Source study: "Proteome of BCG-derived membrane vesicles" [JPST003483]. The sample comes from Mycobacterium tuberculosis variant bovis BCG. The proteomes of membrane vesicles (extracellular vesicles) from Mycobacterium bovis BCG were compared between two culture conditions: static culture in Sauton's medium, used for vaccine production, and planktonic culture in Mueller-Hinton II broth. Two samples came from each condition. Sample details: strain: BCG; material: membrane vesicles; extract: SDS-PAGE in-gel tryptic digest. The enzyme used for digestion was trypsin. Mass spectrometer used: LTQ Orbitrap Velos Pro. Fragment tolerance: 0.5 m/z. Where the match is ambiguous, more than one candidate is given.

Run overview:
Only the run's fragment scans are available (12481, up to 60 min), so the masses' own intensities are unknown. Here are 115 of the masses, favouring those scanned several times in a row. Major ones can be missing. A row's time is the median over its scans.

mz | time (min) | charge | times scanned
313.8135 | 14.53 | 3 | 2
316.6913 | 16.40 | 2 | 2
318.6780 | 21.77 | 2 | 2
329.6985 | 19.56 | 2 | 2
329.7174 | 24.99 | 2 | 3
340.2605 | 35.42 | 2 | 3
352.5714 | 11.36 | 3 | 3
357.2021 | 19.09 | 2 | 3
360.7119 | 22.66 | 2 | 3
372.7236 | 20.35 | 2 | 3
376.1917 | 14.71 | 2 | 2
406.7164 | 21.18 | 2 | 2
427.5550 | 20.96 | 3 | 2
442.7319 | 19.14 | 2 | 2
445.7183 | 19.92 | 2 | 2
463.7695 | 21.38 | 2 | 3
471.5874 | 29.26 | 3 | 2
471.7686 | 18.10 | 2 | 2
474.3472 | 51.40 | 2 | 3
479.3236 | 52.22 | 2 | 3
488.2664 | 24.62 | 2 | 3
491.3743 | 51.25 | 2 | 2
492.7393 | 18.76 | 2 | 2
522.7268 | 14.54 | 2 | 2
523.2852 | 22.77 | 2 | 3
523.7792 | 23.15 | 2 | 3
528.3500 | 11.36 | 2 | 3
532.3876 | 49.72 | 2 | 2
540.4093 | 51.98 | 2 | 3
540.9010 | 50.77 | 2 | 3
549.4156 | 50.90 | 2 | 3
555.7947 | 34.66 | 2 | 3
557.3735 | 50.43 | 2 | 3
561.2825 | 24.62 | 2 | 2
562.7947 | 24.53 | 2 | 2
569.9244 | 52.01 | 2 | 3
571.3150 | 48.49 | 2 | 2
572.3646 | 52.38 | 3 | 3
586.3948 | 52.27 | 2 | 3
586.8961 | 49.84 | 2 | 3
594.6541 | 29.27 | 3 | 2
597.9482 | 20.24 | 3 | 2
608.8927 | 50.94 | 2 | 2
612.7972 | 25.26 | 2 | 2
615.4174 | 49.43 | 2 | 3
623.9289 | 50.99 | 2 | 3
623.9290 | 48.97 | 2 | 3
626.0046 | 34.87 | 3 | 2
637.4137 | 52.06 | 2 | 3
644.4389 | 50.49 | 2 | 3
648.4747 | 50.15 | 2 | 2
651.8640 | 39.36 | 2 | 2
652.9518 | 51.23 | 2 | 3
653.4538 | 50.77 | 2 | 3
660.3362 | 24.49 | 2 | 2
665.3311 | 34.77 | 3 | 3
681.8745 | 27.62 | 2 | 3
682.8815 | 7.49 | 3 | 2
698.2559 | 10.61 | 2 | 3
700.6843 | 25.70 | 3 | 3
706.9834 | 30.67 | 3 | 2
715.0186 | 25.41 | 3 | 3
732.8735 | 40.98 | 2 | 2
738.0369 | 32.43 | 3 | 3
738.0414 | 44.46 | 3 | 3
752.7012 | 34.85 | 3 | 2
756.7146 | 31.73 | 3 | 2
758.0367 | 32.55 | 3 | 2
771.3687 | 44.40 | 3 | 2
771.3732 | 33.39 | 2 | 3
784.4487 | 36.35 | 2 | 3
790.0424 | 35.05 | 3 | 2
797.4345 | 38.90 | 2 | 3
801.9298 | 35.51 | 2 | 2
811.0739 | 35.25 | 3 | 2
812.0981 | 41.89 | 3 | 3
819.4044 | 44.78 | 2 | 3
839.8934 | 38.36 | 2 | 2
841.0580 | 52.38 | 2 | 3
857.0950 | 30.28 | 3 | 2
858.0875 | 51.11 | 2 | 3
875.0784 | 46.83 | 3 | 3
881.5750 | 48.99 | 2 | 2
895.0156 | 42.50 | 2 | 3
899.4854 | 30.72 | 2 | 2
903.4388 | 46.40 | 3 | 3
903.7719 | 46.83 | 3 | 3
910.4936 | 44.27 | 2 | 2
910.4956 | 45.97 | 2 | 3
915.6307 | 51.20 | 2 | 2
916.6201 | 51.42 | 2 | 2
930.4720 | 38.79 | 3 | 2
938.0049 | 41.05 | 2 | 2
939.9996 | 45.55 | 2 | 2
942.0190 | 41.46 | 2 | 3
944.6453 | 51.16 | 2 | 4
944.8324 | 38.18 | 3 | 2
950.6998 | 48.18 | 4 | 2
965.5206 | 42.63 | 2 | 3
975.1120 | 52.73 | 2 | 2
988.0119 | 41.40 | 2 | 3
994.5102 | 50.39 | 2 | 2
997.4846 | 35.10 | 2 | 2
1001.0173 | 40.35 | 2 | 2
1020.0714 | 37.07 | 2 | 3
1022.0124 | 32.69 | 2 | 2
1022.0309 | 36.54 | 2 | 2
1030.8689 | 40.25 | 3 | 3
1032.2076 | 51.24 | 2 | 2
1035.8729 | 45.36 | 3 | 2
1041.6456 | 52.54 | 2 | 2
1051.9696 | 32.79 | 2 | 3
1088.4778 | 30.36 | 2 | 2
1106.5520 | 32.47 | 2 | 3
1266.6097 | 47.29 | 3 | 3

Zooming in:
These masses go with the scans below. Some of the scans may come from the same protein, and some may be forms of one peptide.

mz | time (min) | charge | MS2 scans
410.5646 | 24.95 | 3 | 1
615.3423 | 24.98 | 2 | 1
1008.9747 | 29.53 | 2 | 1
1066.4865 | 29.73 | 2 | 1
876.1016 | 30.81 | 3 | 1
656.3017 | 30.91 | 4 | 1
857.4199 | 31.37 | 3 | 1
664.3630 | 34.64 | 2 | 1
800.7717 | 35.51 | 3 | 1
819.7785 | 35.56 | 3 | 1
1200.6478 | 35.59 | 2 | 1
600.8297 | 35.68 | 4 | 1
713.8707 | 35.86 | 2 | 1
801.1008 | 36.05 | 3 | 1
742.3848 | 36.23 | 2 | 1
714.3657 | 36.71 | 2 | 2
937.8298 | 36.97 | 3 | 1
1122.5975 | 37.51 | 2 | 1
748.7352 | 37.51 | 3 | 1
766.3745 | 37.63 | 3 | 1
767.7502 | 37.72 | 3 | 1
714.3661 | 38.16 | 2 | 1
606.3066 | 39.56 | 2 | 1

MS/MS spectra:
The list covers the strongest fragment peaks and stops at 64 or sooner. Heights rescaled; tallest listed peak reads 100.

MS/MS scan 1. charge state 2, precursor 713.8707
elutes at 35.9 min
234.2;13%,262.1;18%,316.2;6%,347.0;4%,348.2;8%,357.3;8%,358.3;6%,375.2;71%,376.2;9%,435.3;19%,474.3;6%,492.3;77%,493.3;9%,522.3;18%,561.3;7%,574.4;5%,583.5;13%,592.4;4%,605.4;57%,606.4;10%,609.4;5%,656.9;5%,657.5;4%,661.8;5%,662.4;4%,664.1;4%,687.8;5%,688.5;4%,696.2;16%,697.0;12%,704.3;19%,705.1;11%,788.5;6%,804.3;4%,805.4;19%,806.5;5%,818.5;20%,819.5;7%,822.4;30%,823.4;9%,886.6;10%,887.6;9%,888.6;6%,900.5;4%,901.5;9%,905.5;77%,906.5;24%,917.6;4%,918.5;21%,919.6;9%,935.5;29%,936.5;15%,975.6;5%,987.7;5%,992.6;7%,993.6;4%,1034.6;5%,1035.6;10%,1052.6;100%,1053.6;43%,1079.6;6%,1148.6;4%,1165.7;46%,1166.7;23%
Candidate: NFLFSNVIGSNSK
Match confidence: 99%
Source protein: UPF0182 protein Rv3193c (Rv3193c, P9WFL3)
Fragment assignments: {"234.2": "y(2)+", "348.2": "y(3)+", "435.3": "y(4)+", "492.3": "y(5)+", "605.4": "y(6)+", "704.3": "y(7)+", "818.5": "y(8)+", "905.5": "y(9)+", "1052.6": "y(10)+", "1165.7": "y(11)+", "583.5": "y(11)++", "656.9": "y(12)++", "262.1": "b(2)+", "375.2": "b(3)+", "522.3": "b(4)+", "609.4": "b(5)+", "822.4": "b(7)+", "935.5": "b(8)+", "992.6": "b(9)+", "1079.6": "b(10)+", "474.3": "y(5)-H2O+", "1034.6": "y(10)-H2O+", "1035.6": "y(10)-NH3+", "1148.6": "y(11)-NH3+", "357.3": "b(3)-H2O+", "592.4": "b(5)-NH3+", "804.3": "b(7)-H2O+", "805.4": "b(7)-NH3+", "917.6": "b(8)-H2O+", "918.5": "b(8)-NH3+", "975.6": "b(9)-NH3+", "376.2": "b(3)+ 13C", "493.3": "y(5)+ 13C", "606.4": "y(6)+ 13C", "806.5": "b(7)-NH3+ 13C", "819.5": "y(8)+ 13C", "823.4": "b(7)+ 13C", "906.5": "y(9)+ 13C", "919.6": "b(8)-NH3+ 13C", "936.5": "b(8)+ 13C", "993.6": "b(9)+ 13C", "1053.6": "y(10)+ 13C", "1166.7": "y(11)+ 13C"}

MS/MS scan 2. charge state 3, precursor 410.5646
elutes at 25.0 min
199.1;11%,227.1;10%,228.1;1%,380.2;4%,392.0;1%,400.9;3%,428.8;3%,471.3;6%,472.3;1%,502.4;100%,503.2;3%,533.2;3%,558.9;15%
Candidate: ILFNRDPAQR
Match confidence: 90%
Source protein: UPF0182 protein Rv3193c (Rv3193c, P9WFL3)
Fragment assignments: {"502.4": "y(8)++", "558.9": "y(9)++", "227.1": "b(2)+", "380.2": "b(6)++", "199.1": "a(2)+"}

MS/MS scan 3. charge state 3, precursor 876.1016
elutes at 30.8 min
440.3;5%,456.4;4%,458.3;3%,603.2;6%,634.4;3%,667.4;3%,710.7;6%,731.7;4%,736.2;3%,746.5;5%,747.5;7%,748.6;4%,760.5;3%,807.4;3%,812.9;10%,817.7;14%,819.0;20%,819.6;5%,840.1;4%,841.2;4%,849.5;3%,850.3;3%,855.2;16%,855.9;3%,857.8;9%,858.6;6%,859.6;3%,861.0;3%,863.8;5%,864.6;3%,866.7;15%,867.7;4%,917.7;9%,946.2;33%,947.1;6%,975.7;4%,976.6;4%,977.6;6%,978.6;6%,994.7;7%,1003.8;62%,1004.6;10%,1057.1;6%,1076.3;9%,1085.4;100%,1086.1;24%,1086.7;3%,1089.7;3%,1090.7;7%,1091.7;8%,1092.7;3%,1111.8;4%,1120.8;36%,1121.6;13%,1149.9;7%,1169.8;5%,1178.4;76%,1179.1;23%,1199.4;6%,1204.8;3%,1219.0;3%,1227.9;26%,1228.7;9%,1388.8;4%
Candidate: ATVDAYDGTVTLYQQDEK[+57.0215]DPVLK
Match confidence: 30%
Lower-ranked matches: ATVDAYDGTVTLYQQDE[+57.0215]KDPVLK, probability 20%; ATVDAYDGTVTLYQQDEKD[+57.0215]PVLK, probability 15%; ATVDAYDGTVTLYQQD[+57.0215]EKDPVLK, probability 10%; another sequence or form, probability 25%
Source protein: UPF0182 protein Rv3193c (Rv3193c, P9WFL3), if the peptide is right
Fragment assignments (best match): {"456.4": "y(4)+", "817.7": "y(13)++", "917.7": "y(15)++", "946.2": "y(16)++", "1003.8": "y(17)++", "1085.4": "y(18)++", "1120.8": "y(19)++", "1178.4": "y(20)++", "1227.9": "y(21)++", "819.0": "y(21)+++", "458.3": "b(5)+", "736.2": "b(7)+", "1086.1": "b(19)++", "812.9": "y(21)-H2O+++", "440.3": "b(5)-H2O+"}

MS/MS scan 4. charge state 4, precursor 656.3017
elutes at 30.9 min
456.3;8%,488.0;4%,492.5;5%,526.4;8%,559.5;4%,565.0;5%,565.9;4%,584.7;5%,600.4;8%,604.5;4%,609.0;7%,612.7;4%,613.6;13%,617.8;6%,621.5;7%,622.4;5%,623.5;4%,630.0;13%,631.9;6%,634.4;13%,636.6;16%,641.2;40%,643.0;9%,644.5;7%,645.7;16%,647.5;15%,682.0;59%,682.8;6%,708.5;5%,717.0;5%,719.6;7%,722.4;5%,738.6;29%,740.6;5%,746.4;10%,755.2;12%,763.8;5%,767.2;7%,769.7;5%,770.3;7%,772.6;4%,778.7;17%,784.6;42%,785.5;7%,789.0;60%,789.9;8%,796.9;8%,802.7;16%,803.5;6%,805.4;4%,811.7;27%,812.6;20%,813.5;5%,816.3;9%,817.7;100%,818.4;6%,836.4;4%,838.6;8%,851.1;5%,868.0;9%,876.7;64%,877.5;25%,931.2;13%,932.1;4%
Candidate: ATVDAYDGTVTLYQQDEKDPVLK plus an iron(III) ion in place of three protons (+52.911 Da), site not determined
Match confidence: 90%
Source protein: UPF0182 protein Rv3193c (Rv3193c, P9WFL3)
Fragment assignments: {"456.3": "y(4)+", "682.0": "y(11)++", "738.6": "y(12)++", "789.0": "y(13)++", "746.4": "y(19)+++", "784.6": "y(20)+++", "817.7": "y(21)+++"}

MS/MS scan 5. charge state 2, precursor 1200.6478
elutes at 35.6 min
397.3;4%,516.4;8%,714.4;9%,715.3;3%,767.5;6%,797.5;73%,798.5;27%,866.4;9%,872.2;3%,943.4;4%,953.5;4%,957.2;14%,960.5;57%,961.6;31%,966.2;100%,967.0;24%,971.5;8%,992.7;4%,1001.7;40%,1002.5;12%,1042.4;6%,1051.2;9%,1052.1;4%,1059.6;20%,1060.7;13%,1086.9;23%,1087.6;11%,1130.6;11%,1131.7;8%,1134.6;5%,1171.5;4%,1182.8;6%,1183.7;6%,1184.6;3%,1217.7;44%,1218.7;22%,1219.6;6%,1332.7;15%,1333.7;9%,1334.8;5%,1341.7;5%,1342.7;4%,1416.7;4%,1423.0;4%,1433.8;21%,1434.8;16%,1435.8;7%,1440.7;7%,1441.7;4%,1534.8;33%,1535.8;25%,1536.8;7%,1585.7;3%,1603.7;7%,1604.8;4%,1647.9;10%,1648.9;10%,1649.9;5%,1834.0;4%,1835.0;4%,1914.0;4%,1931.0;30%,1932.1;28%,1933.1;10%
Candidate: VEAVAPWLTTDSAVYPAIVNKR
Match confidence: 99%
Source protein: UPF0182 protein Rv3193c (Rv3193c, P9WFL3)
Fragment assignments: {"516.4": "y(4)+", "797.5": "y(7)+", "960.5": "y(8)+", "1059.6": "y(9)+", "1130.6": "y(10)+", "1217.7": "y(11)+", "1332.7": "y(12)+", "1433.8": "y(13)+", "1534.8": "y(14)+", "1647.9": "y(15)+", "1834.0": "y(16)+", "1931.0": "y(17)+", "966.2": "y(17)++", "1001.7": "y(18)++", "1051.2": "y(19)++", "1086.9": "y(20)++", "866.4": "b(8)+", "1183.7": "b(11)+", "1341.7": "b(13)+", "1440.7": "b(14)+", "1603.7": "b(15)+", "1416.7": "y(13)-NH3+", "1914.0": "y(17)-NH3+", "957.2": "y(17)-H2O++", "1585.7": "b(15)-H2O+", "798.5": "y(7)+ 13C", "961.6": "y(8)+ 13C", "1060.7": "y(9)+ 13C", "1131.7": "y(10)+ 13C", "1184.6": "b(11)+ 13C", "1218.7": "y(11)+ 13C", "1333.7": "y(12)+ 13C", "1342.7": "b(13)+ 13C", "1434.8": "y(13)+ 13C", "1441.7": "b(14)+ 13C", "1535.8": "y(14)+ 13C", "1604.8": "b(15)+ 13C", "1648.9": "y(15)+ 13C", "1835.0": "y(16)+ 13C", "1932.1": "y(17)+ 13C"}

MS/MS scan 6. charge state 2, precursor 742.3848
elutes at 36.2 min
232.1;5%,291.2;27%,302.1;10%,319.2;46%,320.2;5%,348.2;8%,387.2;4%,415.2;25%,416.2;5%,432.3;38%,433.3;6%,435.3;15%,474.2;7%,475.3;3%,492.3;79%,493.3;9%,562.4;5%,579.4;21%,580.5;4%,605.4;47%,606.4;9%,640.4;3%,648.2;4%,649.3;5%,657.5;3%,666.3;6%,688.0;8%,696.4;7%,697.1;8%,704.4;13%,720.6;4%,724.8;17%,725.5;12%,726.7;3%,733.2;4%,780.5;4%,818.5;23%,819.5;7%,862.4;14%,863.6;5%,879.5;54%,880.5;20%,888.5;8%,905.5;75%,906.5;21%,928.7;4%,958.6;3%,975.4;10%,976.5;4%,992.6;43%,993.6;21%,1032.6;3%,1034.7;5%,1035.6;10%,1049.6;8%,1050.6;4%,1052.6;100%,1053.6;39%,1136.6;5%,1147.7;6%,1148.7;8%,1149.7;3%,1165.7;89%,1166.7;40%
Compared with scan 1, the neutral mass is about 57.03 Da heavier. The peaks in common include scan 1's y(4)+, y(5)+, y(6)+, y(7)+, y(8)+, y(9)+, y(10)+ and y(11)+. Shifted by that mass: that scan's b(2)+ to 319.2, b(3)+ to 432.3, b(4)+ to 579.4, b(5)+ to 666.3, b(7)+ to 879.5.
Candidate: [+57.0215]-NFLFSNVIGSNSK
Match confidence: 65%
Lower-ranked matches: another sequence or form, probability 35%
Source protein: UPF0182 protein Rv3193c (Rv3193c, P9WFL3), if the peptide is right
Fragment assignments: {"348.2": "y(3)+", "435.3": "y(4)+", "492.3": "y(5)+", "605.4": "y(6)+", "704.4": "y(7)+", "818.5": "y(8)+", "905.5": "y(9)+", "1052.6": "y(10)+", "1165.7": "y(11)+", "319.2": "b(2)+", "432.3": "b(3)+", "579.4": "b(4)+", "666.3": "b(5)+", "780.5": "b(6)+", "879.5": "b(7)+", "992.6": "b(8)+", "1049.6": "b(9)+", "1136.6": "b(10)+", "474.2": "y(5)-H2O+", "888.5": "y(9)-NH3+", "1034.7": "y(10)-H2O+", "1035.6": "y(10)-NH3+", "1147.7": "y(11)-H2O+", "1148.7": "y(11)-NH3+", "302.1": "b(2)-NH3+", "415.2": "b(3)-NH3+", "562.4": "b(4)-NH3+", "649.3": "b(5)-NH3+", "862.4": "b(7)-NH3+", "1032.6": "b(9)-NH3+", "291.2": "a(2)+", "416.2": "b(3)-NH3+ 13C", "433.3": "b(3)+ 13C", "493.3": "y(5)+ 13C", "580.5": "b(4)+ 13C", "606.4": "y(6)+ 13C", "819.5": "y(8)+ 13C", "863.6": "b(7)-NH3+ 13C", "880.5": "b(7)+ 13C", "906.5": "y(9)+ 13C", "993.6": "b(8)+ 13C", "1050.6": "b(9)+ 13C", "1053.6": "y(10)+ 13C", "1149.7": "y(11)-NH3+ 13C", "1166.7": "y(11)+ 13C"}

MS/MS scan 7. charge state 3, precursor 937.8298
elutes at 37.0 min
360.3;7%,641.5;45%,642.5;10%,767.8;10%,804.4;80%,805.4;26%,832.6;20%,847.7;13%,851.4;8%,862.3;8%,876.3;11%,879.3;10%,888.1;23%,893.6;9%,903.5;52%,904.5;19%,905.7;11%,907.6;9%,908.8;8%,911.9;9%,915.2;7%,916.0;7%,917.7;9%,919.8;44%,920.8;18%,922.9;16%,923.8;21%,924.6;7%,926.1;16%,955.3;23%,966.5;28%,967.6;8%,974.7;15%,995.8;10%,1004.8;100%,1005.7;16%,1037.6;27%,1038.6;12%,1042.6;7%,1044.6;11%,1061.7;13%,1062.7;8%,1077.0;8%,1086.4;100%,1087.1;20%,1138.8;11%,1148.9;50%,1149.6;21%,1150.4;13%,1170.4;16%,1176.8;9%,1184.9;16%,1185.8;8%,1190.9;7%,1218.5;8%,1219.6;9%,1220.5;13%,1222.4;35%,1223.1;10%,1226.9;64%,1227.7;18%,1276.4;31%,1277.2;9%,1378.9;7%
Candidate: DPAQRVEAVAPWLTTDSAVYPAIVNK
Match confidence: 99%
Source protein: UPF0182 protein Rv3193c (Rv3193c, P9WFL3)
Fragment assignments: {"360.3": "y(3)+", "641.5": "y(6)+", "804.4": "y(7)+", "903.5": "y(8)+", "974.7": "y(9)+", "1061.7": "y(10)+", "1176.8": "y(11)+", "1378.9": "y(13)+", "888.1": "y(16)++", "923.8": "y(17)++", "966.5": "b(9)+", "1037.6": "b(10)+", "767.8": "b(14)++", "876.3": "b(16)++", "919.8": "b(17)++", "955.3": "b(18)++", "1004.8": "b(19)++", "1086.4": "b(20)++", "1170.4": "b(22)++", "1226.9": "b(23)++", "1276.4": "b(24)++", "1044.6": "y(10)-NH3+", "1077.0": "b(20)-H2O++", "642.5": "y(6)+ 13C", "805.4": "y(7)+ 13C", "904.5": "y(8)+ 13C", "967.6": "b(9)+ 13C", "1038.6": "b(10)+ 13C", "1062.7": "y(10)+ 13C"}

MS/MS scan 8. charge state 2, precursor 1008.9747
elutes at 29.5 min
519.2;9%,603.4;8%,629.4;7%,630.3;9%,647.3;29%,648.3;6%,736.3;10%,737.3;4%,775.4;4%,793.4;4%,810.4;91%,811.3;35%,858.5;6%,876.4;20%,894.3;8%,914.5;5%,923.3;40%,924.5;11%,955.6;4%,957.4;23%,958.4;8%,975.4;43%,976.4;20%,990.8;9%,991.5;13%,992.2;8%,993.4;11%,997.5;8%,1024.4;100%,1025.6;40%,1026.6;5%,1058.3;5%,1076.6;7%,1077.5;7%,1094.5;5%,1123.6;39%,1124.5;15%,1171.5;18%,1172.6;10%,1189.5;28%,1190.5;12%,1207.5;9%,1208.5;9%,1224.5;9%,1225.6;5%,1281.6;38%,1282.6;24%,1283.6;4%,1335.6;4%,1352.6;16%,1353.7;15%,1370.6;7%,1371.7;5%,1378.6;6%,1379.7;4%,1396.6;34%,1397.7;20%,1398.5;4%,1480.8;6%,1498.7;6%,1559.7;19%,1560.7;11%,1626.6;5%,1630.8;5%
Candidate: ATVDAYDGTVTLYQQDEK
Match confidence: 99%
Source protein: UPF0182 protein Rv3193c (Rv3193c, P9WFL3)
Fragment assignments: {"519.2": "y(4)+", "647.3": "y(5)+", "810.4": "y(6)+", "923.3": "y(7)+", "1024.4": "y(8)+", "1123.6": "y(9)+", "1224.5": "y(10)+", "1281.6": "y(11)+", "1396.6": "y(12)+", "1559.7": "y(13)+", "1630.8": "y(14)+", "736.3": "b(7)+", "894.3": "b(9)+", "993.4": "b(10)+", "1094.5": "b(11)+", "1207.5": "b(12)+", "1370.6": "b(13)+", "1498.7": "b(14)+", "1626.6": "b(15)+", "629.4": "y(5)-H2O+", "630.3": "y(5)-NH3+", "1378.6": "y(12)-H2O+", "603.4": "b(6)-H2O+", "775.4": "b(8)-H2O+", "876.4": "b(9)-H2O+", "975.4": "b(10)-H2O+", "1076.6": "b(11)-H2O+", "1189.5": "b(12)-H2O+", "1352.6": "b(13)-H2O+", "1480.8": "b(14)-H2O+", "648.3": "y(5)+ 13C", "737.3": "b(7)+ 13C", "811.3": "y(6)+ 13C", "924.5": "y(7)+ 13C", "976.4": "b(10)-H2O+ 13C", "1025.6": "y(8)+ 13C", "1124.5": "y(9)+ 13C", "1190.5": "b(12)-H2O+ 13C", "1208.5": "b(12)+ 13C", "1225.6": "y(10)+ 13C", "1282.6": "y(11)+ 13C", "1353.7": "b(13)-H2O+ 13C", "1371.7": "b(13)+ 13C", "1379.7": "y(12)-H2O+ 13C", "1397.7": "y(12)+ 13C", "1560.7": "y(13)+ 13C"}

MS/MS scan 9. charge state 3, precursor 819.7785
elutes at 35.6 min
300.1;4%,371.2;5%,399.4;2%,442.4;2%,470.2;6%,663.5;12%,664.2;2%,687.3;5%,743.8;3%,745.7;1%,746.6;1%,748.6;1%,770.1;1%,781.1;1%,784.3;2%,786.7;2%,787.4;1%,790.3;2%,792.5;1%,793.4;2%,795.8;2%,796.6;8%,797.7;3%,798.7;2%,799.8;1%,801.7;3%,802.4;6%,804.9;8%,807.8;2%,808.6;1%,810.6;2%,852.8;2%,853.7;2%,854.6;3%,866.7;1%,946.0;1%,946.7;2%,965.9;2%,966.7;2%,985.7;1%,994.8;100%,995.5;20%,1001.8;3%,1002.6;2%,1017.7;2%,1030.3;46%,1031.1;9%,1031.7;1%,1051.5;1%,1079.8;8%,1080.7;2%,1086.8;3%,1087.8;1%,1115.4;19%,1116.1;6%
Candidate: VEAVAPWLTTDSAVYPAIVNK[+57.0215]R
Match confidence: 35%
Lower-ranked matches: another sequence or form, probability 65%
Source protein: UPF0182 protein Rv3193c (Rv3193c, P9WFL3), if the peptide is right
Fragment assignments: {"854.6": "y(7)+", "796.6": "y(14)++", "994.8": "y(17)++", "663.5": "y(17)+++", "1030.3": "y(18)++", "1079.8": "y(19)++", "1115.4": "y(20)++", "743.8": "y(20)+++", "300.1": "b(3)+", "399.4": "b(4)+", "470.2": "b(5)+", "802.4": "b(15)++", "371.2": "a(4)+"}

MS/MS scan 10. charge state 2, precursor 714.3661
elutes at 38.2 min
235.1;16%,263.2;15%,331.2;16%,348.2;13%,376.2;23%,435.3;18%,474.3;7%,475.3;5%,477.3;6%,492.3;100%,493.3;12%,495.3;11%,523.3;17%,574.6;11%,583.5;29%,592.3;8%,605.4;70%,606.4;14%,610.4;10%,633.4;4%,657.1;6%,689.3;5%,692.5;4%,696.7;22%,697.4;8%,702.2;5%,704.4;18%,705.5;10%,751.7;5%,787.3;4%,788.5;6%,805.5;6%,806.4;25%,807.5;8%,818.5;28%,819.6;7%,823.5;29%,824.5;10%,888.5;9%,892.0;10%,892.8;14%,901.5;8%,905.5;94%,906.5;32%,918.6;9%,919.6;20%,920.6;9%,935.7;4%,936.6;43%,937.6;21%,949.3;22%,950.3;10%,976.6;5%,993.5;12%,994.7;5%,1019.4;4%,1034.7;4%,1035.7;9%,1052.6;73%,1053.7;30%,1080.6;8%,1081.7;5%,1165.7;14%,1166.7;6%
Compared with scan 1, this peptide measures about 0.99 Da heavier. Recurring here: scan 1's y(6)+, y(7)+, y(8)+, y(9)+, y(10)+, y(11)+, y(11)++ and y(12)++.
Candidate: N[+0.9840]FLFSNVIGSNSK
Match confidence: 98%
Source protein: UPF0182 protein Rv3193c (Rv3193c, P9WFL3)
Fragment assignments: {"435.3": "y(4)+", "492.3": "y(5)+", "605.4": "y(6)+", "704.4": "y(7)+", "818.5": "y(8)+", "905.5": "y(9)+", "1052.6": "y(10)+", "1165.7": "y(11)+", "583.5": "y(11)++", "657.1": "y(12)++", "263.2": "b(2)+", "376.2": "b(3)+", "523.3": "b(4)+", "610.4": "b(5)+", "823.5": "b(7)+", "936.6": "b(8)+", "993.5": "b(9)+", "1080.6": "b(10)+", "331.2": "y(3)-NH3+", "474.3": "y(5)-H2O+", "888.5": "y(9)-NH3+", "1034.7": "y(10)-H2O+", "592.3": "b(5)-H2O+", "805.5": "b(7)-H2O+", "806.4": "b(7)-NH3+", "918.6": "b(8)-H2O+", "919.6": "b(8)-NH3+", "976.6": "b(9)-NH3+", "235.1": "a(2)+", "495.3": "a(4)+", "348.2": "y(3)+ or a(3)+", "493.3": "y(5)+ 13C", "606.4": "y(6)+ 13C", "807.5": "b(7)-NH3+ 13C", "819.6": "y(8)+ 13C", "824.5": "b(7)+ 13C", "906.5": "y(9)+ 13C", "920.6": "b(8)-NH3+ 13C", "937.6": "b(8)+ 13C", "994.7": "b(9)+ 13C", "1053.7": "y(10)+ 13C", "1081.7": "b(10)+ 13C"}

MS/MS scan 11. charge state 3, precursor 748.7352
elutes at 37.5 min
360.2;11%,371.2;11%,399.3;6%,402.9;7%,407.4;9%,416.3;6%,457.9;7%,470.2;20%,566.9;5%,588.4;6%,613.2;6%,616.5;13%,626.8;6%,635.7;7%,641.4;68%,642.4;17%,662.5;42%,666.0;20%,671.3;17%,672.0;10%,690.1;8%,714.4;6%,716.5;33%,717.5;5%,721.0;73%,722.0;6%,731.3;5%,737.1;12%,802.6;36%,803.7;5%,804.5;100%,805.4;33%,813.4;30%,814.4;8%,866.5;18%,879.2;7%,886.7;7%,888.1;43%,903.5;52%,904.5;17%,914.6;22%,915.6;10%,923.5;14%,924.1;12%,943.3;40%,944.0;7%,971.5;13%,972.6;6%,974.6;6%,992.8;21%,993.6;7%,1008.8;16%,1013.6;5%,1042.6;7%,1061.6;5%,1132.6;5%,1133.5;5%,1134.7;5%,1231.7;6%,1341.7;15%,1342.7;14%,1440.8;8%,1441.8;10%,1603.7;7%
Against scan 5, this peptide measures about 156.10 Da lighter. Recurring here: scan 5's b(8)+, b(13)+, b(14)+ and b(15)+. Shifted by that mass: scan 5's y(4)+ to 360.2 (y(3)+ here), y(7)+ to 641.4 (y(6)+ here), y(8)+ to 804.5 (y(7)+ here), y(9)+ to 903.5 (y(8)+ here), y(10)+ to 974.6 (y(9)+ here).
Candidate: VEAVAPWLTTDSAVYPAIVNK
Match confidence: 99%
Source protein: UPF0182 protein Rv3193c (Rv3193c, P9WFL3)
Fragment assignments: {"360.2": "y(3)+", "641.4": "y(6)+", "804.5": "y(7)+", "402.9": "y(7)++", "903.5": "y(8)+", "974.6": "y(9)+", "1061.6": "y(10)+", "690.1": "y(13)++", "888.1": "y(16)++", "923.5": "y(17)++", "1008.8": "y(19)++", "399.3": "b(4)+", "470.2": "b(5)+", "866.5": "b(8)+", "635.7": "b(12)++", "1341.7": "b(13)+", "671.3": "b(13)++", "1440.8": "b(14)+", "721.0": "b(14)++", "1603.7": "b(15)+", "802.6": "b(15)++", "943.3": "b(18)++", "992.8": "b(19)++", "914.6": "y(17)-H2O++", "626.8": "b(12)-H2O++", "662.5": "b(13)-H2O++", "371.2": "a(4)+", "642.4": "y(6)+ 13C", "805.4": "y(7)+ 13C", "904.5": "y(8)+ 13C", "1342.7": "b(13)+ 13C"}

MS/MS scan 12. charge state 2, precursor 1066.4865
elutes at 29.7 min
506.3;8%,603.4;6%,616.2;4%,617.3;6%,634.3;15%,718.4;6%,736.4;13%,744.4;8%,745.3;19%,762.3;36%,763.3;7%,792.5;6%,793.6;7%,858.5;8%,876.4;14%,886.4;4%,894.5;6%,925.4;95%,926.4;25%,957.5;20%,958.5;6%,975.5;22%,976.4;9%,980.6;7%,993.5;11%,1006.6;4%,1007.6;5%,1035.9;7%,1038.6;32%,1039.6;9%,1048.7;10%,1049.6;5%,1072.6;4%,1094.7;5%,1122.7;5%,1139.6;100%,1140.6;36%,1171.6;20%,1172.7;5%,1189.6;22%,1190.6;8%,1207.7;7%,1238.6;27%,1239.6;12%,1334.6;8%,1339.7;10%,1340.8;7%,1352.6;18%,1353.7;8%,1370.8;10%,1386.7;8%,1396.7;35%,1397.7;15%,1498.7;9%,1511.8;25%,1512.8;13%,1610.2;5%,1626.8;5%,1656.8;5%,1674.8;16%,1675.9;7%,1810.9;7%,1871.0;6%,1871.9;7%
Against scan 8, this peptide measures about 115.02 Da heavier. The peaks in common include that scan's b(7)+, b(9)+, b(10)+, b(11)+, b(12)+, b(13)+, b(14)+ and b(15)+. Shifted by that mass: scan 8's y(4)+ to 634.3 (y(5)+ here), y(5)+ to 762.3 (y(6)+ here), y(6)+ to 925.4 (y(7)+ here), y(7)+ to 1038.6 (y(8)+ here), y(8)+ to 1139.6 (y(9)+ here).
Candidate: ATVDAYDGTVTLYQQDEKD
Match confidence: 99%
Source protein: UPF0182 protein Rv3193c (Rv3193c, P9WFL3)
Fragment assignments: {"506.3": "y(4)+", "634.3": "y(5)+", "762.3": "y(6)+", "925.4": "y(7)+", "1038.6": "y(8)+", "1139.6": "y(9)+", "1238.6": "y(10)+", "1339.7": "y(11)+", "1396.7": "y(12)+", "1511.8": "y(13)+", "1674.8": "y(14)+", "980.6": "y(17)++", "736.4": "b(7)+", "894.5": "b(9)+", "993.5": "b(10)+", "1094.7": "b(11)+", "1207.7": "b(12)+", "1370.8": "b(13)+", "1498.7": "b(14)+", "1626.8": "b(15)+", "1871.0": "b(17)+", "617.3": "y(5)-NH3+", "744.4": "y(6)-H2O+", "745.3": "y(6)-NH3+", "1122.7": "y(9)-NH3+", "1656.8": "y(14)-H2O+", "603.4": "b(6)-H2O+", "718.4": "b(7)-H2O+", "876.4": "b(9)-H2O+", "975.5": "b(10)-H2O+", "1189.6": "b(12)-H2O+", "1352.6": "b(13)-H2O+", "763.3": "y(6)+ 13C", "926.4": "y(7)+ 13C", "976.4": "b(10)-H2O+ 13C", "1039.6": "y(8)+ 13C", "1140.6": "y(9)+ 13C", "1190.6": "b(12)-H2O+ 13C", "1239.6": "y(10)+ 13C", "1340.8": "y(11)+ 13C", "1353.7": "b(13)-H2O+ 13C", "1397.7": "y(12)+ 13C", "1512.8": "y(13)+ 13C", "1675.9": "y(14)+ 13C", "1871.9": "b(17)+ 13C"}

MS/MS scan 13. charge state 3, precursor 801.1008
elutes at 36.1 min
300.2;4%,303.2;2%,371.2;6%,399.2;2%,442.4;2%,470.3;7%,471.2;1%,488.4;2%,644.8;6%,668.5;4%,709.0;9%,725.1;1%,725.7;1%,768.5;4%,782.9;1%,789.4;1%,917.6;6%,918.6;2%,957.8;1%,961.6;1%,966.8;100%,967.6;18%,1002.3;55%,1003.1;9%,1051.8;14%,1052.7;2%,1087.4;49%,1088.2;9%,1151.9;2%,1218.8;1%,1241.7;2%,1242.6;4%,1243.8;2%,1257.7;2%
Relative to scan 11, this peptide measures about 157.10 Da heavier. Recurring here: that scan's b(4)+ and b(5)+. Moved by the same mass, divided by the ion's charge: scan 11's y(10)+ to 1218.8 (y(11)+ here), y(13)++ to 768.5 (y(14)++ here), y(16)++ to 966.8 (y(17)++ here), y(17)++ to 1002.3 (y(18)++ here), y(19)++ to 1087.4 (y(20)++ here).
Candidate: VEAVAPWLTTDSAVYPAIVN[+0.9840]KR
Match confidence: 90%
Source protein: UPF0182 protein Rv3193c (Rv3193c, P9WFL3)
Fragment assignments: {"303.2": "y(2)+", "1218.8": "y(11)+", "768.5": "y(14)++", "966.8": "y(17)++", "644.8": "y(17)+++", "1002.3": "y(18)++", "668.5": "y(18)+++", "1051.8": "y(19)++", "1087.4": "y(20)++", "1151.9": "y(21)++", "300.2": "b(3)+", "399.2": "b(4)+", "470.3": "b(5)+", "709.0": "y(13)-H2O++", "371.2": "a(4)+", "1242.6": "a(12)+", "471.2": "b(5)+ 13C"}

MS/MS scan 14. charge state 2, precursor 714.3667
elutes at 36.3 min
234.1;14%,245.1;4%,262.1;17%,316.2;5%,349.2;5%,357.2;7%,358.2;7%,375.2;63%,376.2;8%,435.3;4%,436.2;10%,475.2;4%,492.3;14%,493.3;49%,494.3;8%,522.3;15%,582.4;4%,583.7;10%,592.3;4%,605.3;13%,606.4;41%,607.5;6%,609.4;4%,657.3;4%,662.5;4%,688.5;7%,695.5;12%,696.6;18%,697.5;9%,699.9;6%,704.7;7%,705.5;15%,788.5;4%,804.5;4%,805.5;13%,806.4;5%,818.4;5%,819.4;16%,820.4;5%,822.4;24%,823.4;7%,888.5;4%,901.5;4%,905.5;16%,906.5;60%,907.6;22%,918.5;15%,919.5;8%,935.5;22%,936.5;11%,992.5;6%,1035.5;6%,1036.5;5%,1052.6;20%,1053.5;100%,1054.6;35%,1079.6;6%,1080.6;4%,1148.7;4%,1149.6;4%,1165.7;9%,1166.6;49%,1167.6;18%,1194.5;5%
Relative to scan 1, the neutral mass is about 0.99 Da heavier. The peaks in common include that scan's b(3)+, b(4)+, b(5)+, b(7)+, b(8)+, b(9)+, b(10)+ and y(12)++.
Candidate: NFLFSNVIGSN[+0.9840]SK
Match confidence: 98%
Source protein: UPF0182 protein Rv3193c (Rv3193c, P9WFL3)
Fragment assignments: {"349.2": "y(3)+", "436.2": "y(4)+", "493.3": "y(5)+", "606.4": "y(6)+", "819.4": "y(8)+", "906.5": "y(9)+", "1053.5": "y(10)+", "1166.6": "y(11)+", "657.3": "y(12)++", "262.1": "b(2)+", "375.2": "b(3)+", "522.3": "b(4)+", "609.4": "b(5)+", "822.4": "b(7)+", "935.5": "b(8)+", "992.5": "b(9)+", "1079.6": "b(10)+", "1194.5": "b(11)+", "475.2": "y(5)-H2O+", "688.5": "y(7)-NH3+", "888.5": "y(9)-H2O+", "1035.5": "y(10)-H2O+", "1148.7": "y(11)-H2O+", "1149.6": "y(11)-NH3+", "245.1": "b(2)-NH3+", "357.2": "b(3)-H2O+", "592.3": "b(5)-NH3+", "804.5": "b(7)-H2O+", "918.5": "b(8)-NH3+", "234.1": "y(2)+ or a(2)+", "376.2": "b(3)+ 13C", "607.5": "y(6)+ 13C", "820.4": "y(8)+ 13C", "823.4": "b(7)+ 13C", "907.6": "y(9)+ 13C", "919.5": "b(8)-NH3+ 13C", "936.5": "b(8)+ 13C", "1054.6": "y(10)+ 13C", "1080.6": "b(10)+ 13C", "1167.6": "y(11)+ 13C"}

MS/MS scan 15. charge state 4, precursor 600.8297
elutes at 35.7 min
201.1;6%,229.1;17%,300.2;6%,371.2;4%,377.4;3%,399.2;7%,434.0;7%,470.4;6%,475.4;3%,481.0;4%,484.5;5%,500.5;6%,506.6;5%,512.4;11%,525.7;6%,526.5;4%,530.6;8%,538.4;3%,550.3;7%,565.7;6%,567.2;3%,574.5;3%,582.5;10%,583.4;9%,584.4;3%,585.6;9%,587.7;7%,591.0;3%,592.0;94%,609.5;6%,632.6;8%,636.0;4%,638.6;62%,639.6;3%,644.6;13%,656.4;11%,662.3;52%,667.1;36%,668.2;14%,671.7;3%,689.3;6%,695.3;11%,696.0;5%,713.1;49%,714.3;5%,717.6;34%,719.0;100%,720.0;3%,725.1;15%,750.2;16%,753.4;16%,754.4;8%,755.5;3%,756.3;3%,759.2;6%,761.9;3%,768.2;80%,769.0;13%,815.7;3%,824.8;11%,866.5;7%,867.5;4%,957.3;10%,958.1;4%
Relative to scan 13, this peptide measures about 0.99 Da lighter. Shared peaks include scan 13's b(3)+, b(5)+, y(14)++ and y(17)+++.
Candidate: VEAVAPWLTTDSAVYPAIVNKR
Match confidence: 99%
Source protein: UPF0182 protein Rv3193c (Rv3193c, P9WFL3)
Fragment assignments: {"530.6": "y(9)++", "609.5": "y(11)++", "667.1": "y(12)++", "717.6": "y(13)++", "768.2": "y(14)++", "512.4": "y(14)+++", "824.8": "y(15)++", "644.6": "y(17)+++", "725.1": "y(20)+++", "229.1": "b(2)+", "300.2": "b(3)+", "470.4": "b(5)+", "567.2": "b(6)+", "753.4": "b(7)+", "866.5": "b(8)+", "592.0": "b(11)++", "201.1": "a(2)+", "662.3": "b(13)-H2O++ or y(18)-H2O+++", "754.4": "b(7)+ 13C", "867.5": "b(8)+ 13C"}

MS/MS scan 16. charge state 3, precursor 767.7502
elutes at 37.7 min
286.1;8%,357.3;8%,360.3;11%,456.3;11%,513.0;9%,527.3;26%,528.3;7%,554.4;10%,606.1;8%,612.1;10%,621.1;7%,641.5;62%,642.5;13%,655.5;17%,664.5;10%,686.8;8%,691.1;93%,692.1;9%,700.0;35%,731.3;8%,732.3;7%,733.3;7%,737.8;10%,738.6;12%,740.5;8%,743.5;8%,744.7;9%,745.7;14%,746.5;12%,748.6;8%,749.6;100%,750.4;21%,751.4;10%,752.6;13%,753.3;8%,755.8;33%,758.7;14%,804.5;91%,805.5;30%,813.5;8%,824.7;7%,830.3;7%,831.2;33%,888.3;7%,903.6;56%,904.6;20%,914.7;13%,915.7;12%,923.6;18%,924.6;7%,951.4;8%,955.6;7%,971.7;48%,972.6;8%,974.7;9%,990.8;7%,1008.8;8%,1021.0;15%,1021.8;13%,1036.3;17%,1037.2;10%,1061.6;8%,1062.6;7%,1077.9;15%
Candidate: [+57.0215]-VEAVAPWLTTDSAVYPAIVNK
Match confidence: 30%
Lower-ranked matches: VE[+57.0215]AVAPWLTTDSAVYPAIVNK, probability 10%; another sequence or form, probability 60%
Source protein: UPF0182 protein Rv3193c (Rv3193c, P9WFL3), if the peptide is right
Fragment assignments (best match): {"360.3": "y(3)+", "641.5": "y(6)+", "804.5": "y(7)+", "903.6": "y(8)+", "974.7": "y(9)+", "1061.6": "y(10)+", "888.3": "y(16)++", "1008.8": "y(19)++", "286.1": "b(2)+", "357.3": "b(3)+", "456.3": "b(4)+", "527.3": "b(5)+", "621.1": "b(11)++", "664.5": "b(12)++", "700.0": "b(13)++", "749.6": "b(14)++", "831.2": "b(15)++", "971.7": "b(18)++", "1021.0": "b(19)++", "554.4": "b(10)-H2O++", "612.1": "b(11)-H2O++", "655.5": "b(12)-H2O++", "691.1": "b(13)-H2O++", "740.5": "b(14)-H2O++", "914.7": "y(17)-H2O++ or b(17)++", "923.6": "b(8)+ or y(17)++", "528.3": "b(5)+ 13C", "642.5": "y(6)+ 13C", "805.5": "y(7)+ 13C", "904.6": "y(8)+ 13C"}

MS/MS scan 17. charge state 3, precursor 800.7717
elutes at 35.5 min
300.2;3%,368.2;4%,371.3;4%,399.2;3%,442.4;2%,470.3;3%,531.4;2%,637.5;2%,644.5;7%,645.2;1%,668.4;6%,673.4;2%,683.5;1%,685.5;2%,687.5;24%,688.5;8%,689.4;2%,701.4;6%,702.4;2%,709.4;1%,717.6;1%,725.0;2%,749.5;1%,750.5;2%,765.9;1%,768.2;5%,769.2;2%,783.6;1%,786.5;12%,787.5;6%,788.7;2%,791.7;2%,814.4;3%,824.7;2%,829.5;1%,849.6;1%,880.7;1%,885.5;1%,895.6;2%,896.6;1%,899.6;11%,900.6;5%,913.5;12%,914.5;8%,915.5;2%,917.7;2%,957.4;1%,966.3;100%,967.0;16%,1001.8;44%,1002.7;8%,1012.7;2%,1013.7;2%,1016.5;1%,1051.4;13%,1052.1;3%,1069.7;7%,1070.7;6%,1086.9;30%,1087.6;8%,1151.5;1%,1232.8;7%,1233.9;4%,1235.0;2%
Same neutral mass as scan 15, in a different charge state and at about the same time. Recurring here: that scan's b(3)+, b(5)+, y(15)++, y(17)+++ and y(20)+++.
Candidate: VEAVAPWLTTDSAVYPAIVNKR
Match confidence: 90%
Source protein: UPF0182 protein Rv3193c (Rv3193c, P9WFL3)
Fragment assignments: {"824.7": "y(15)++", "917.7": "y(16)++", "966.3": "y(17)++", "644.5": "y(17)+++", "1001.8": "y(18)++", "1051.4": "y(19)++", "1086.9": "y(20)++", "725.0": "y(20)+++", "300.2": "b(3)+", "470.3": "b(5)+", "371.3": "a(4)+"}

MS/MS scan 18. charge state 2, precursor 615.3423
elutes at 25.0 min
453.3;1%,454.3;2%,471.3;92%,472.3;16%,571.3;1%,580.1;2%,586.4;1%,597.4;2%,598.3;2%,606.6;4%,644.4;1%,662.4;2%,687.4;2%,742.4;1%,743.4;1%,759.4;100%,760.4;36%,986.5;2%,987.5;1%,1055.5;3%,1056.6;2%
Candidate: ILFNRDPAQR
Match confidence: 90%
Source protein: UPF0182 protein Rv3193c (Rv3193c, P9WFL3)
Fragment assignments: {"471.3": "y(4)+", "644.4": "b(5)+", "759.4": "b(6)+", "1055.5": "b(9)+", "454.3": "y(4)-NH3+", "986.5": "y(8)-NH3+", "472.3": "y(4)+ 13C", "760.4": "b(6)+ 13C", "987.5": "y(8)-NH3+ 13C", "1056.6": "b(9)+ 13C"}

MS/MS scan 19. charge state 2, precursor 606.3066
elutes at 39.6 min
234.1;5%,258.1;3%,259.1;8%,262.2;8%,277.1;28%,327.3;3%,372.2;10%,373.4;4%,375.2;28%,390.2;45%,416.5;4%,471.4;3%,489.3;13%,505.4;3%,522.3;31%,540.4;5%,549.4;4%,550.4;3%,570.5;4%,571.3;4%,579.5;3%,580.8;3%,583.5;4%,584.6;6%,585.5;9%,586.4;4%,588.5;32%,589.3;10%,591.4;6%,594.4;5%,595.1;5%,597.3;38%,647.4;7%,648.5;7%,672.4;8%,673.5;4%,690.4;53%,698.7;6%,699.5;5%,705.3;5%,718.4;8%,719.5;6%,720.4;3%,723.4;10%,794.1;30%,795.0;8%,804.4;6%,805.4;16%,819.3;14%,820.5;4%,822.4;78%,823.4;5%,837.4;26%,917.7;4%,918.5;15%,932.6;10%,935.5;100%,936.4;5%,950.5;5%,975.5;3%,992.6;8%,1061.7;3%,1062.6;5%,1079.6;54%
Against scan 1, this peptide measures about 215.13 Da lighter. Shared peaks include scan 1's b(2)+, b(3)+, b(4)+, b(7)+, b(8)+, b(9)+ and b(10)+. Shifted by that mass: scan 1's y(5)+ to 277.1 (y(3)+ here), y(6)+ to 390.2 (y(4)+ here), y(7)+ to 489.3 (y(5)+ here), y(9)+ to 690.4 (y(7)+ here), y(10)+ to 837.4 (y(8)+ here).
Candidate: NFLFSNVIGSN
Match confidence: 99%
Source protein: UPF0182 protein Rv3193c (Rv3193c, P9WFL3)
Fragment assignments: {"277.1": "y(3)+", "390.2": "y(4)+", "489.3": "y(5)+", "690.4": "y(7)+", "837.4": "y(8)+", "950.5": "y(9)+", "262.2": "b(2)+", "375.2": "b(3)+", "522.3": "b(4)+", "723.4": "b(6)+", "822.4": "b(7)+", "935.5": "b(8)+", "992.6": "b(9)+", "1079.6": "b(10)+", "259.1": "y(3)-H2O+", "372.2": "y(4)-H2O+", "471.4": "y(5)-H2O+", "672.4": "y(7)-H2O+", "819.3": "y(8)-H2O+", "932.6": "y(9)-H2O+", "505.4": "b(4)-NH3+", "591.4": "b(5)-H2O+", "705.3": "b(6)-H2O+", "804.4": "b(7)-H2O+", "805.4": "b(7)-NH3+", "918.5": "b(8)-NH3+", "975.5": "b(9)-NH3+", "1061.7": "b(10)-H2O+", "1062.6": "b(10)-NH3+", "234.1": "a(2)+", "597.3": "prec-H2O++", "373.4": "y(4)-H2O+ 13C", "673.5": "y(7)-H2O+ 13C", "823.4": "b(7)+ 13C", "936.4": "b(8)+ 13C"}

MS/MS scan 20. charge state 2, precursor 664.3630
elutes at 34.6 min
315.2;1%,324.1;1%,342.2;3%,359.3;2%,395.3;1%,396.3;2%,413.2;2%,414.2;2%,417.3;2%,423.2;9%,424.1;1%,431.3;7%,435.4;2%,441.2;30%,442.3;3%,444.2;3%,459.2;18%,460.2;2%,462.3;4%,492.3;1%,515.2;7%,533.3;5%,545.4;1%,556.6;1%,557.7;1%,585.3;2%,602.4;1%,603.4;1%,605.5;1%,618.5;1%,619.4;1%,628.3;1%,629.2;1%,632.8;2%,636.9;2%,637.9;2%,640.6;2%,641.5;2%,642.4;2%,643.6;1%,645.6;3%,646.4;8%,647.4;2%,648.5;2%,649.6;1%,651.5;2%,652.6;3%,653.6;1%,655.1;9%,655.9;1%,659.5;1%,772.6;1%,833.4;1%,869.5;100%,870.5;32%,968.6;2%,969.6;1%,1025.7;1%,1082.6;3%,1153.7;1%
Candidate: TGSGGVPLGGWLAR
Match confidence: 99%
Source protein: UPF0182 protein Rv3193c (Rv3193c, P9WFL3)
Fragment assignments: {"869.5": "y(8)+", "435.4": "y(8)++", "968.6": "y(9)+", "459.2": "b(6)+", "642.4": "y(6)-NH3+", "441.2": "b(6)-H2O+", "651.5": "b(8)-H2O+", "431.3": "a(6)+", "655.1": "prec-H2O++", "442.3": "b(6)-H2O+ 13C", "460.2": "b(6)+ 13C", "643.6": "y(6)-NH3+ 13C", "870.5": "y(8)+ 13C"}

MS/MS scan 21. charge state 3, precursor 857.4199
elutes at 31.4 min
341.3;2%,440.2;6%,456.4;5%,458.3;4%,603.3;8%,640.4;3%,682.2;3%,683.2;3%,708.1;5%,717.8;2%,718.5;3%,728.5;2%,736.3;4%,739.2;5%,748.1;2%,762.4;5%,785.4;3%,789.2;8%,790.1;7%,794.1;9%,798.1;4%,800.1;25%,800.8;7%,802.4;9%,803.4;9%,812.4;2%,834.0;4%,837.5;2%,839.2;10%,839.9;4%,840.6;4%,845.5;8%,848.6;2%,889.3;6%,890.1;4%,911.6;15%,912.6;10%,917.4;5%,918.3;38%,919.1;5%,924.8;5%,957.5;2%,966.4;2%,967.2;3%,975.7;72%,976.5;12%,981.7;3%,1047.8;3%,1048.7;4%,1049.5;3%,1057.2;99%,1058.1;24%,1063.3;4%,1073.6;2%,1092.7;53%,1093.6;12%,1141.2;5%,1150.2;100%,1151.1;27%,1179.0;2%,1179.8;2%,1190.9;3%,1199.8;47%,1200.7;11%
Relative to scan 4, this peptide measures about 51.94 Da lighter. Shared peaks include that scan's y(4)+ and y(13)++. Shifted by that mass, divided by the ion's charge: that scan's y(21)+++ to 800.1.
Candidate: ATVDAYDGTVTLYQQ[+0.9840]DEKDPVLK
Match confidence: 50%
Lower-ranked matches: ATVDAYDGTVTLYQ[+0.9840]QDEKDPVLK, probability 45%
Source protein: UPF0182 protein Rv3193c (Rv3193c, P9WFL3)
Fragment assignments (best match): {"456.4": "y(4)+", "789.2": "y(13)++", "839.2": "y(14)++", "918.3": "y(16)++", "975.7": "y(17)++", "1057.2": "y(18)++", "1092.7": "y(19)++", "1150.2": "y(20)++", "1199.8": "y(21)++", "800.1": "y(21)+++", "458.3": "b(5)+", "736.3": "b(7)+", "440.2": "b(5)-H2O+", "603.3": "b(6)-H2O+"}

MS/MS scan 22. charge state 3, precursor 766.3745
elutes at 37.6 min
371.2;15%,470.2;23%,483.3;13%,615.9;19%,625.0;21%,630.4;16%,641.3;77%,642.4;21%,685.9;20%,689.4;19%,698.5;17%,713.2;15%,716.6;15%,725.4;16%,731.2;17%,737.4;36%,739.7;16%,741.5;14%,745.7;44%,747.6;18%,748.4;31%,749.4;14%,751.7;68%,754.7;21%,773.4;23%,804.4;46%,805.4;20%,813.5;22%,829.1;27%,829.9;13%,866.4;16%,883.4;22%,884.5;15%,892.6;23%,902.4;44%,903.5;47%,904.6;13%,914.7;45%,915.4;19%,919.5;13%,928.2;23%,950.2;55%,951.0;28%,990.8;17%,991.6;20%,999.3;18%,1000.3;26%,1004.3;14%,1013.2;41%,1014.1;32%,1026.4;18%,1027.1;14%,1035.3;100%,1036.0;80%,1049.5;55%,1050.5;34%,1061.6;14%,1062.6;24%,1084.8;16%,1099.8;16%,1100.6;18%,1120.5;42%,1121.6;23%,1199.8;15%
Candidate: no peptide assigned

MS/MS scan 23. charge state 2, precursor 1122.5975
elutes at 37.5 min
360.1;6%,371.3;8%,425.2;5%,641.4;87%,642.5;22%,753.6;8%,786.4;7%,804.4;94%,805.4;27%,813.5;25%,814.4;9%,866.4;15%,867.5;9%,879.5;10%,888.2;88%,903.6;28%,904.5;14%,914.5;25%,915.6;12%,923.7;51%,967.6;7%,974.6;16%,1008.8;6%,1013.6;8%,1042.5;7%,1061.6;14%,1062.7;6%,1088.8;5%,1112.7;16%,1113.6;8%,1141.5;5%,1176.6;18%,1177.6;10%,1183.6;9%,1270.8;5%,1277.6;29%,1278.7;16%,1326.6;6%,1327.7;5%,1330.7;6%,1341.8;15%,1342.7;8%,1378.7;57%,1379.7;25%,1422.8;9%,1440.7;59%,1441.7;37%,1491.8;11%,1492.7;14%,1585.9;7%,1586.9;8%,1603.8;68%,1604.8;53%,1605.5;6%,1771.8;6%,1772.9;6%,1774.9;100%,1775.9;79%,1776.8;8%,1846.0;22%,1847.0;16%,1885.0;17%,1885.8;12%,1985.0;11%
The same neutral mass as scan 11, at another charge and at about the same time. Shared peaks include scan 11's y(6)+, y(7)+, y(8)+, y(9)+, y(10)+, y(16)++, y(17)++ and y(19)++.
Candidate: VEAVAPWLTTDSAVYPAIVNK
Match confidence: 99%
Source protein: UPF0182 protein Rv3193c (Rv3193c, P9WFL3)
Fragment assignments: {"360.1": "y(3)+", "641.4": "y(6)+", "804.4": "y(7)+", "903.6": "y(8)+", "974.6": "y(9)+", "1061.6": "y(10)+", "1176.6": "y(11)+", "1277.6": "y(12)+", "1378.7": "y(13)+", "1491.8": "y(14)+", "1774.9": "y(16)+", "888.2": "y(16)++", "1846.0": "y(17)+", "923.7": "y(17)++", "1008.8": "y(19)++", "753.6": "b(7)+", "866.4": "b(8)+", "967.6": "b(9)+", "1183.6": "b(11)+", "1270.8": "b(12)+", "1341.8": "b(13)+", "1440.7": "b(14)+", "1603.8": "b(15)+", "1771.8": "b(17)+", "1885.0": "b(18)+", "786.4": "y(7)-H2O+", "914.5": "y(17)-H2O++", "1422.8": "b(14)-H2O+", "1585.9": "b(15)-H2O+", "371.3": "a(4)+", "642.5": "y(6)+ 13C", "805.4": "y(7)+ 13C", "867.5": "b(8)+ 13C", "904.5": "y(8)+ 13C", "1062.7": "y(10)+ 13C", "1177.6": "y(11)+ 13C", "1278.7": "y(12)+ 13C", "1342.7": "b(13)+ 13C", "1379.7": "y(13)+ 13C", "1441.7": "b(14)+ 13C", "1586.9": "b(15)-H2O+ 13C", "1604.8": "b(15)+ 13C", "1772.9": "b(17)+ 13C", "1775.9": "y(16)+ 13C", "1847.0": "y(17)+ 13C", "1885.8": "b(18)+ 13C"}

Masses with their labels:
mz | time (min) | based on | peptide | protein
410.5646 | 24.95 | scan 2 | ILFNRDPAQR | Rv3193c
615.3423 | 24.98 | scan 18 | ILFNRDPAQR | Rv3193c
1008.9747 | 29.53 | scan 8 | ATVDAYDGTVTLYQQDEK | Rv3193c
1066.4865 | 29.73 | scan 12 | ATVDAYDGTVTLYQQDEKD | Rv3193c
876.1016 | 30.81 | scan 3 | ATVDAYDGTVTLYQQDEK[+57.0215]DPVLK (only a guess) | Rv3193c, if the peptide is right
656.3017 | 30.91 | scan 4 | ATVDAYDGTVTLYQQDEKDPVLK with an iron(III) ion in place of three protons (+52.911 Da) (unlocalised) | Rv3193c
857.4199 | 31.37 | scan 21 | ATVDAYDGTVTLYQQ[+0.9840]DEKDPVLK (site uncertain) | Rv3193c
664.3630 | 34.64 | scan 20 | TGSGGVPLGGWLAR | Rv3193c
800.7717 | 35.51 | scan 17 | VEAVAPWLTTDSAVYPAIVNKR | Rv3193c
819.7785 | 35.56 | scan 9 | VEAVAPWLTTDSAVYPAIVNK[+57.0215]R (only a guess) | Rv3193c, if the peptide is right
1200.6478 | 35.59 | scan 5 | VEAVAPWLTTDSAVYPAIVNKR | Rv3193c
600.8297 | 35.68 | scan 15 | VEAVAPWLTTDSAVYPAIVNKR | Rv3193c
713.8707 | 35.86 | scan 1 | NFLFSNVIGSNSK | Rv3193c
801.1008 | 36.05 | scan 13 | VEAVAPWLTTDSAVYPAIVN[+0.9840]KR | Rv3193c
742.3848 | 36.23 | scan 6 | [+57.0215]-NFLFSNVIGSNSK (uncertain) | Rv3193c, if the peptide is right
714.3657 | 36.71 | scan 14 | NFLFSNVIGSN[+0.9840]SK | Rv3193c
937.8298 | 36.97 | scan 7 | DPAQRVEAVAPWLTTDSAVYPAIVNK | Rv3193c
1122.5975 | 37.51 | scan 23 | VEAVAPWLTTDSAVYPAIVNK | Rv3193c
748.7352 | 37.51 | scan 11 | VEAVAPWLTTDSAVYPAIVNK | Rv3193c
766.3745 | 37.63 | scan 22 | unassigned | -
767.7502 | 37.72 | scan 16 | [+57.0215]-VEAVAPWLTTDSAVYPAIVNK (only a guess) | Rv3193c, if the peptide is right
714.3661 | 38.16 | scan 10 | N[+0.9840]FLFSNVIGSNSK | Rv3193c
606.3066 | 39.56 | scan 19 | NFLFSNVIGSN | Rv3193c

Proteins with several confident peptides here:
- Scans 1, 2, 4, 5, 7, 8, 10, 11, 12, 13, 14, 15, 17, 18, 19, 20, 21 and 23: 10 peptides of UPF0182 protein Rv3193c (Rv3193c, P9WFL3). These scans cover residues 530-543, 554-598 and 650-672 of its 992 residues. Scans 3, 6, 9 and 16 may belong here too.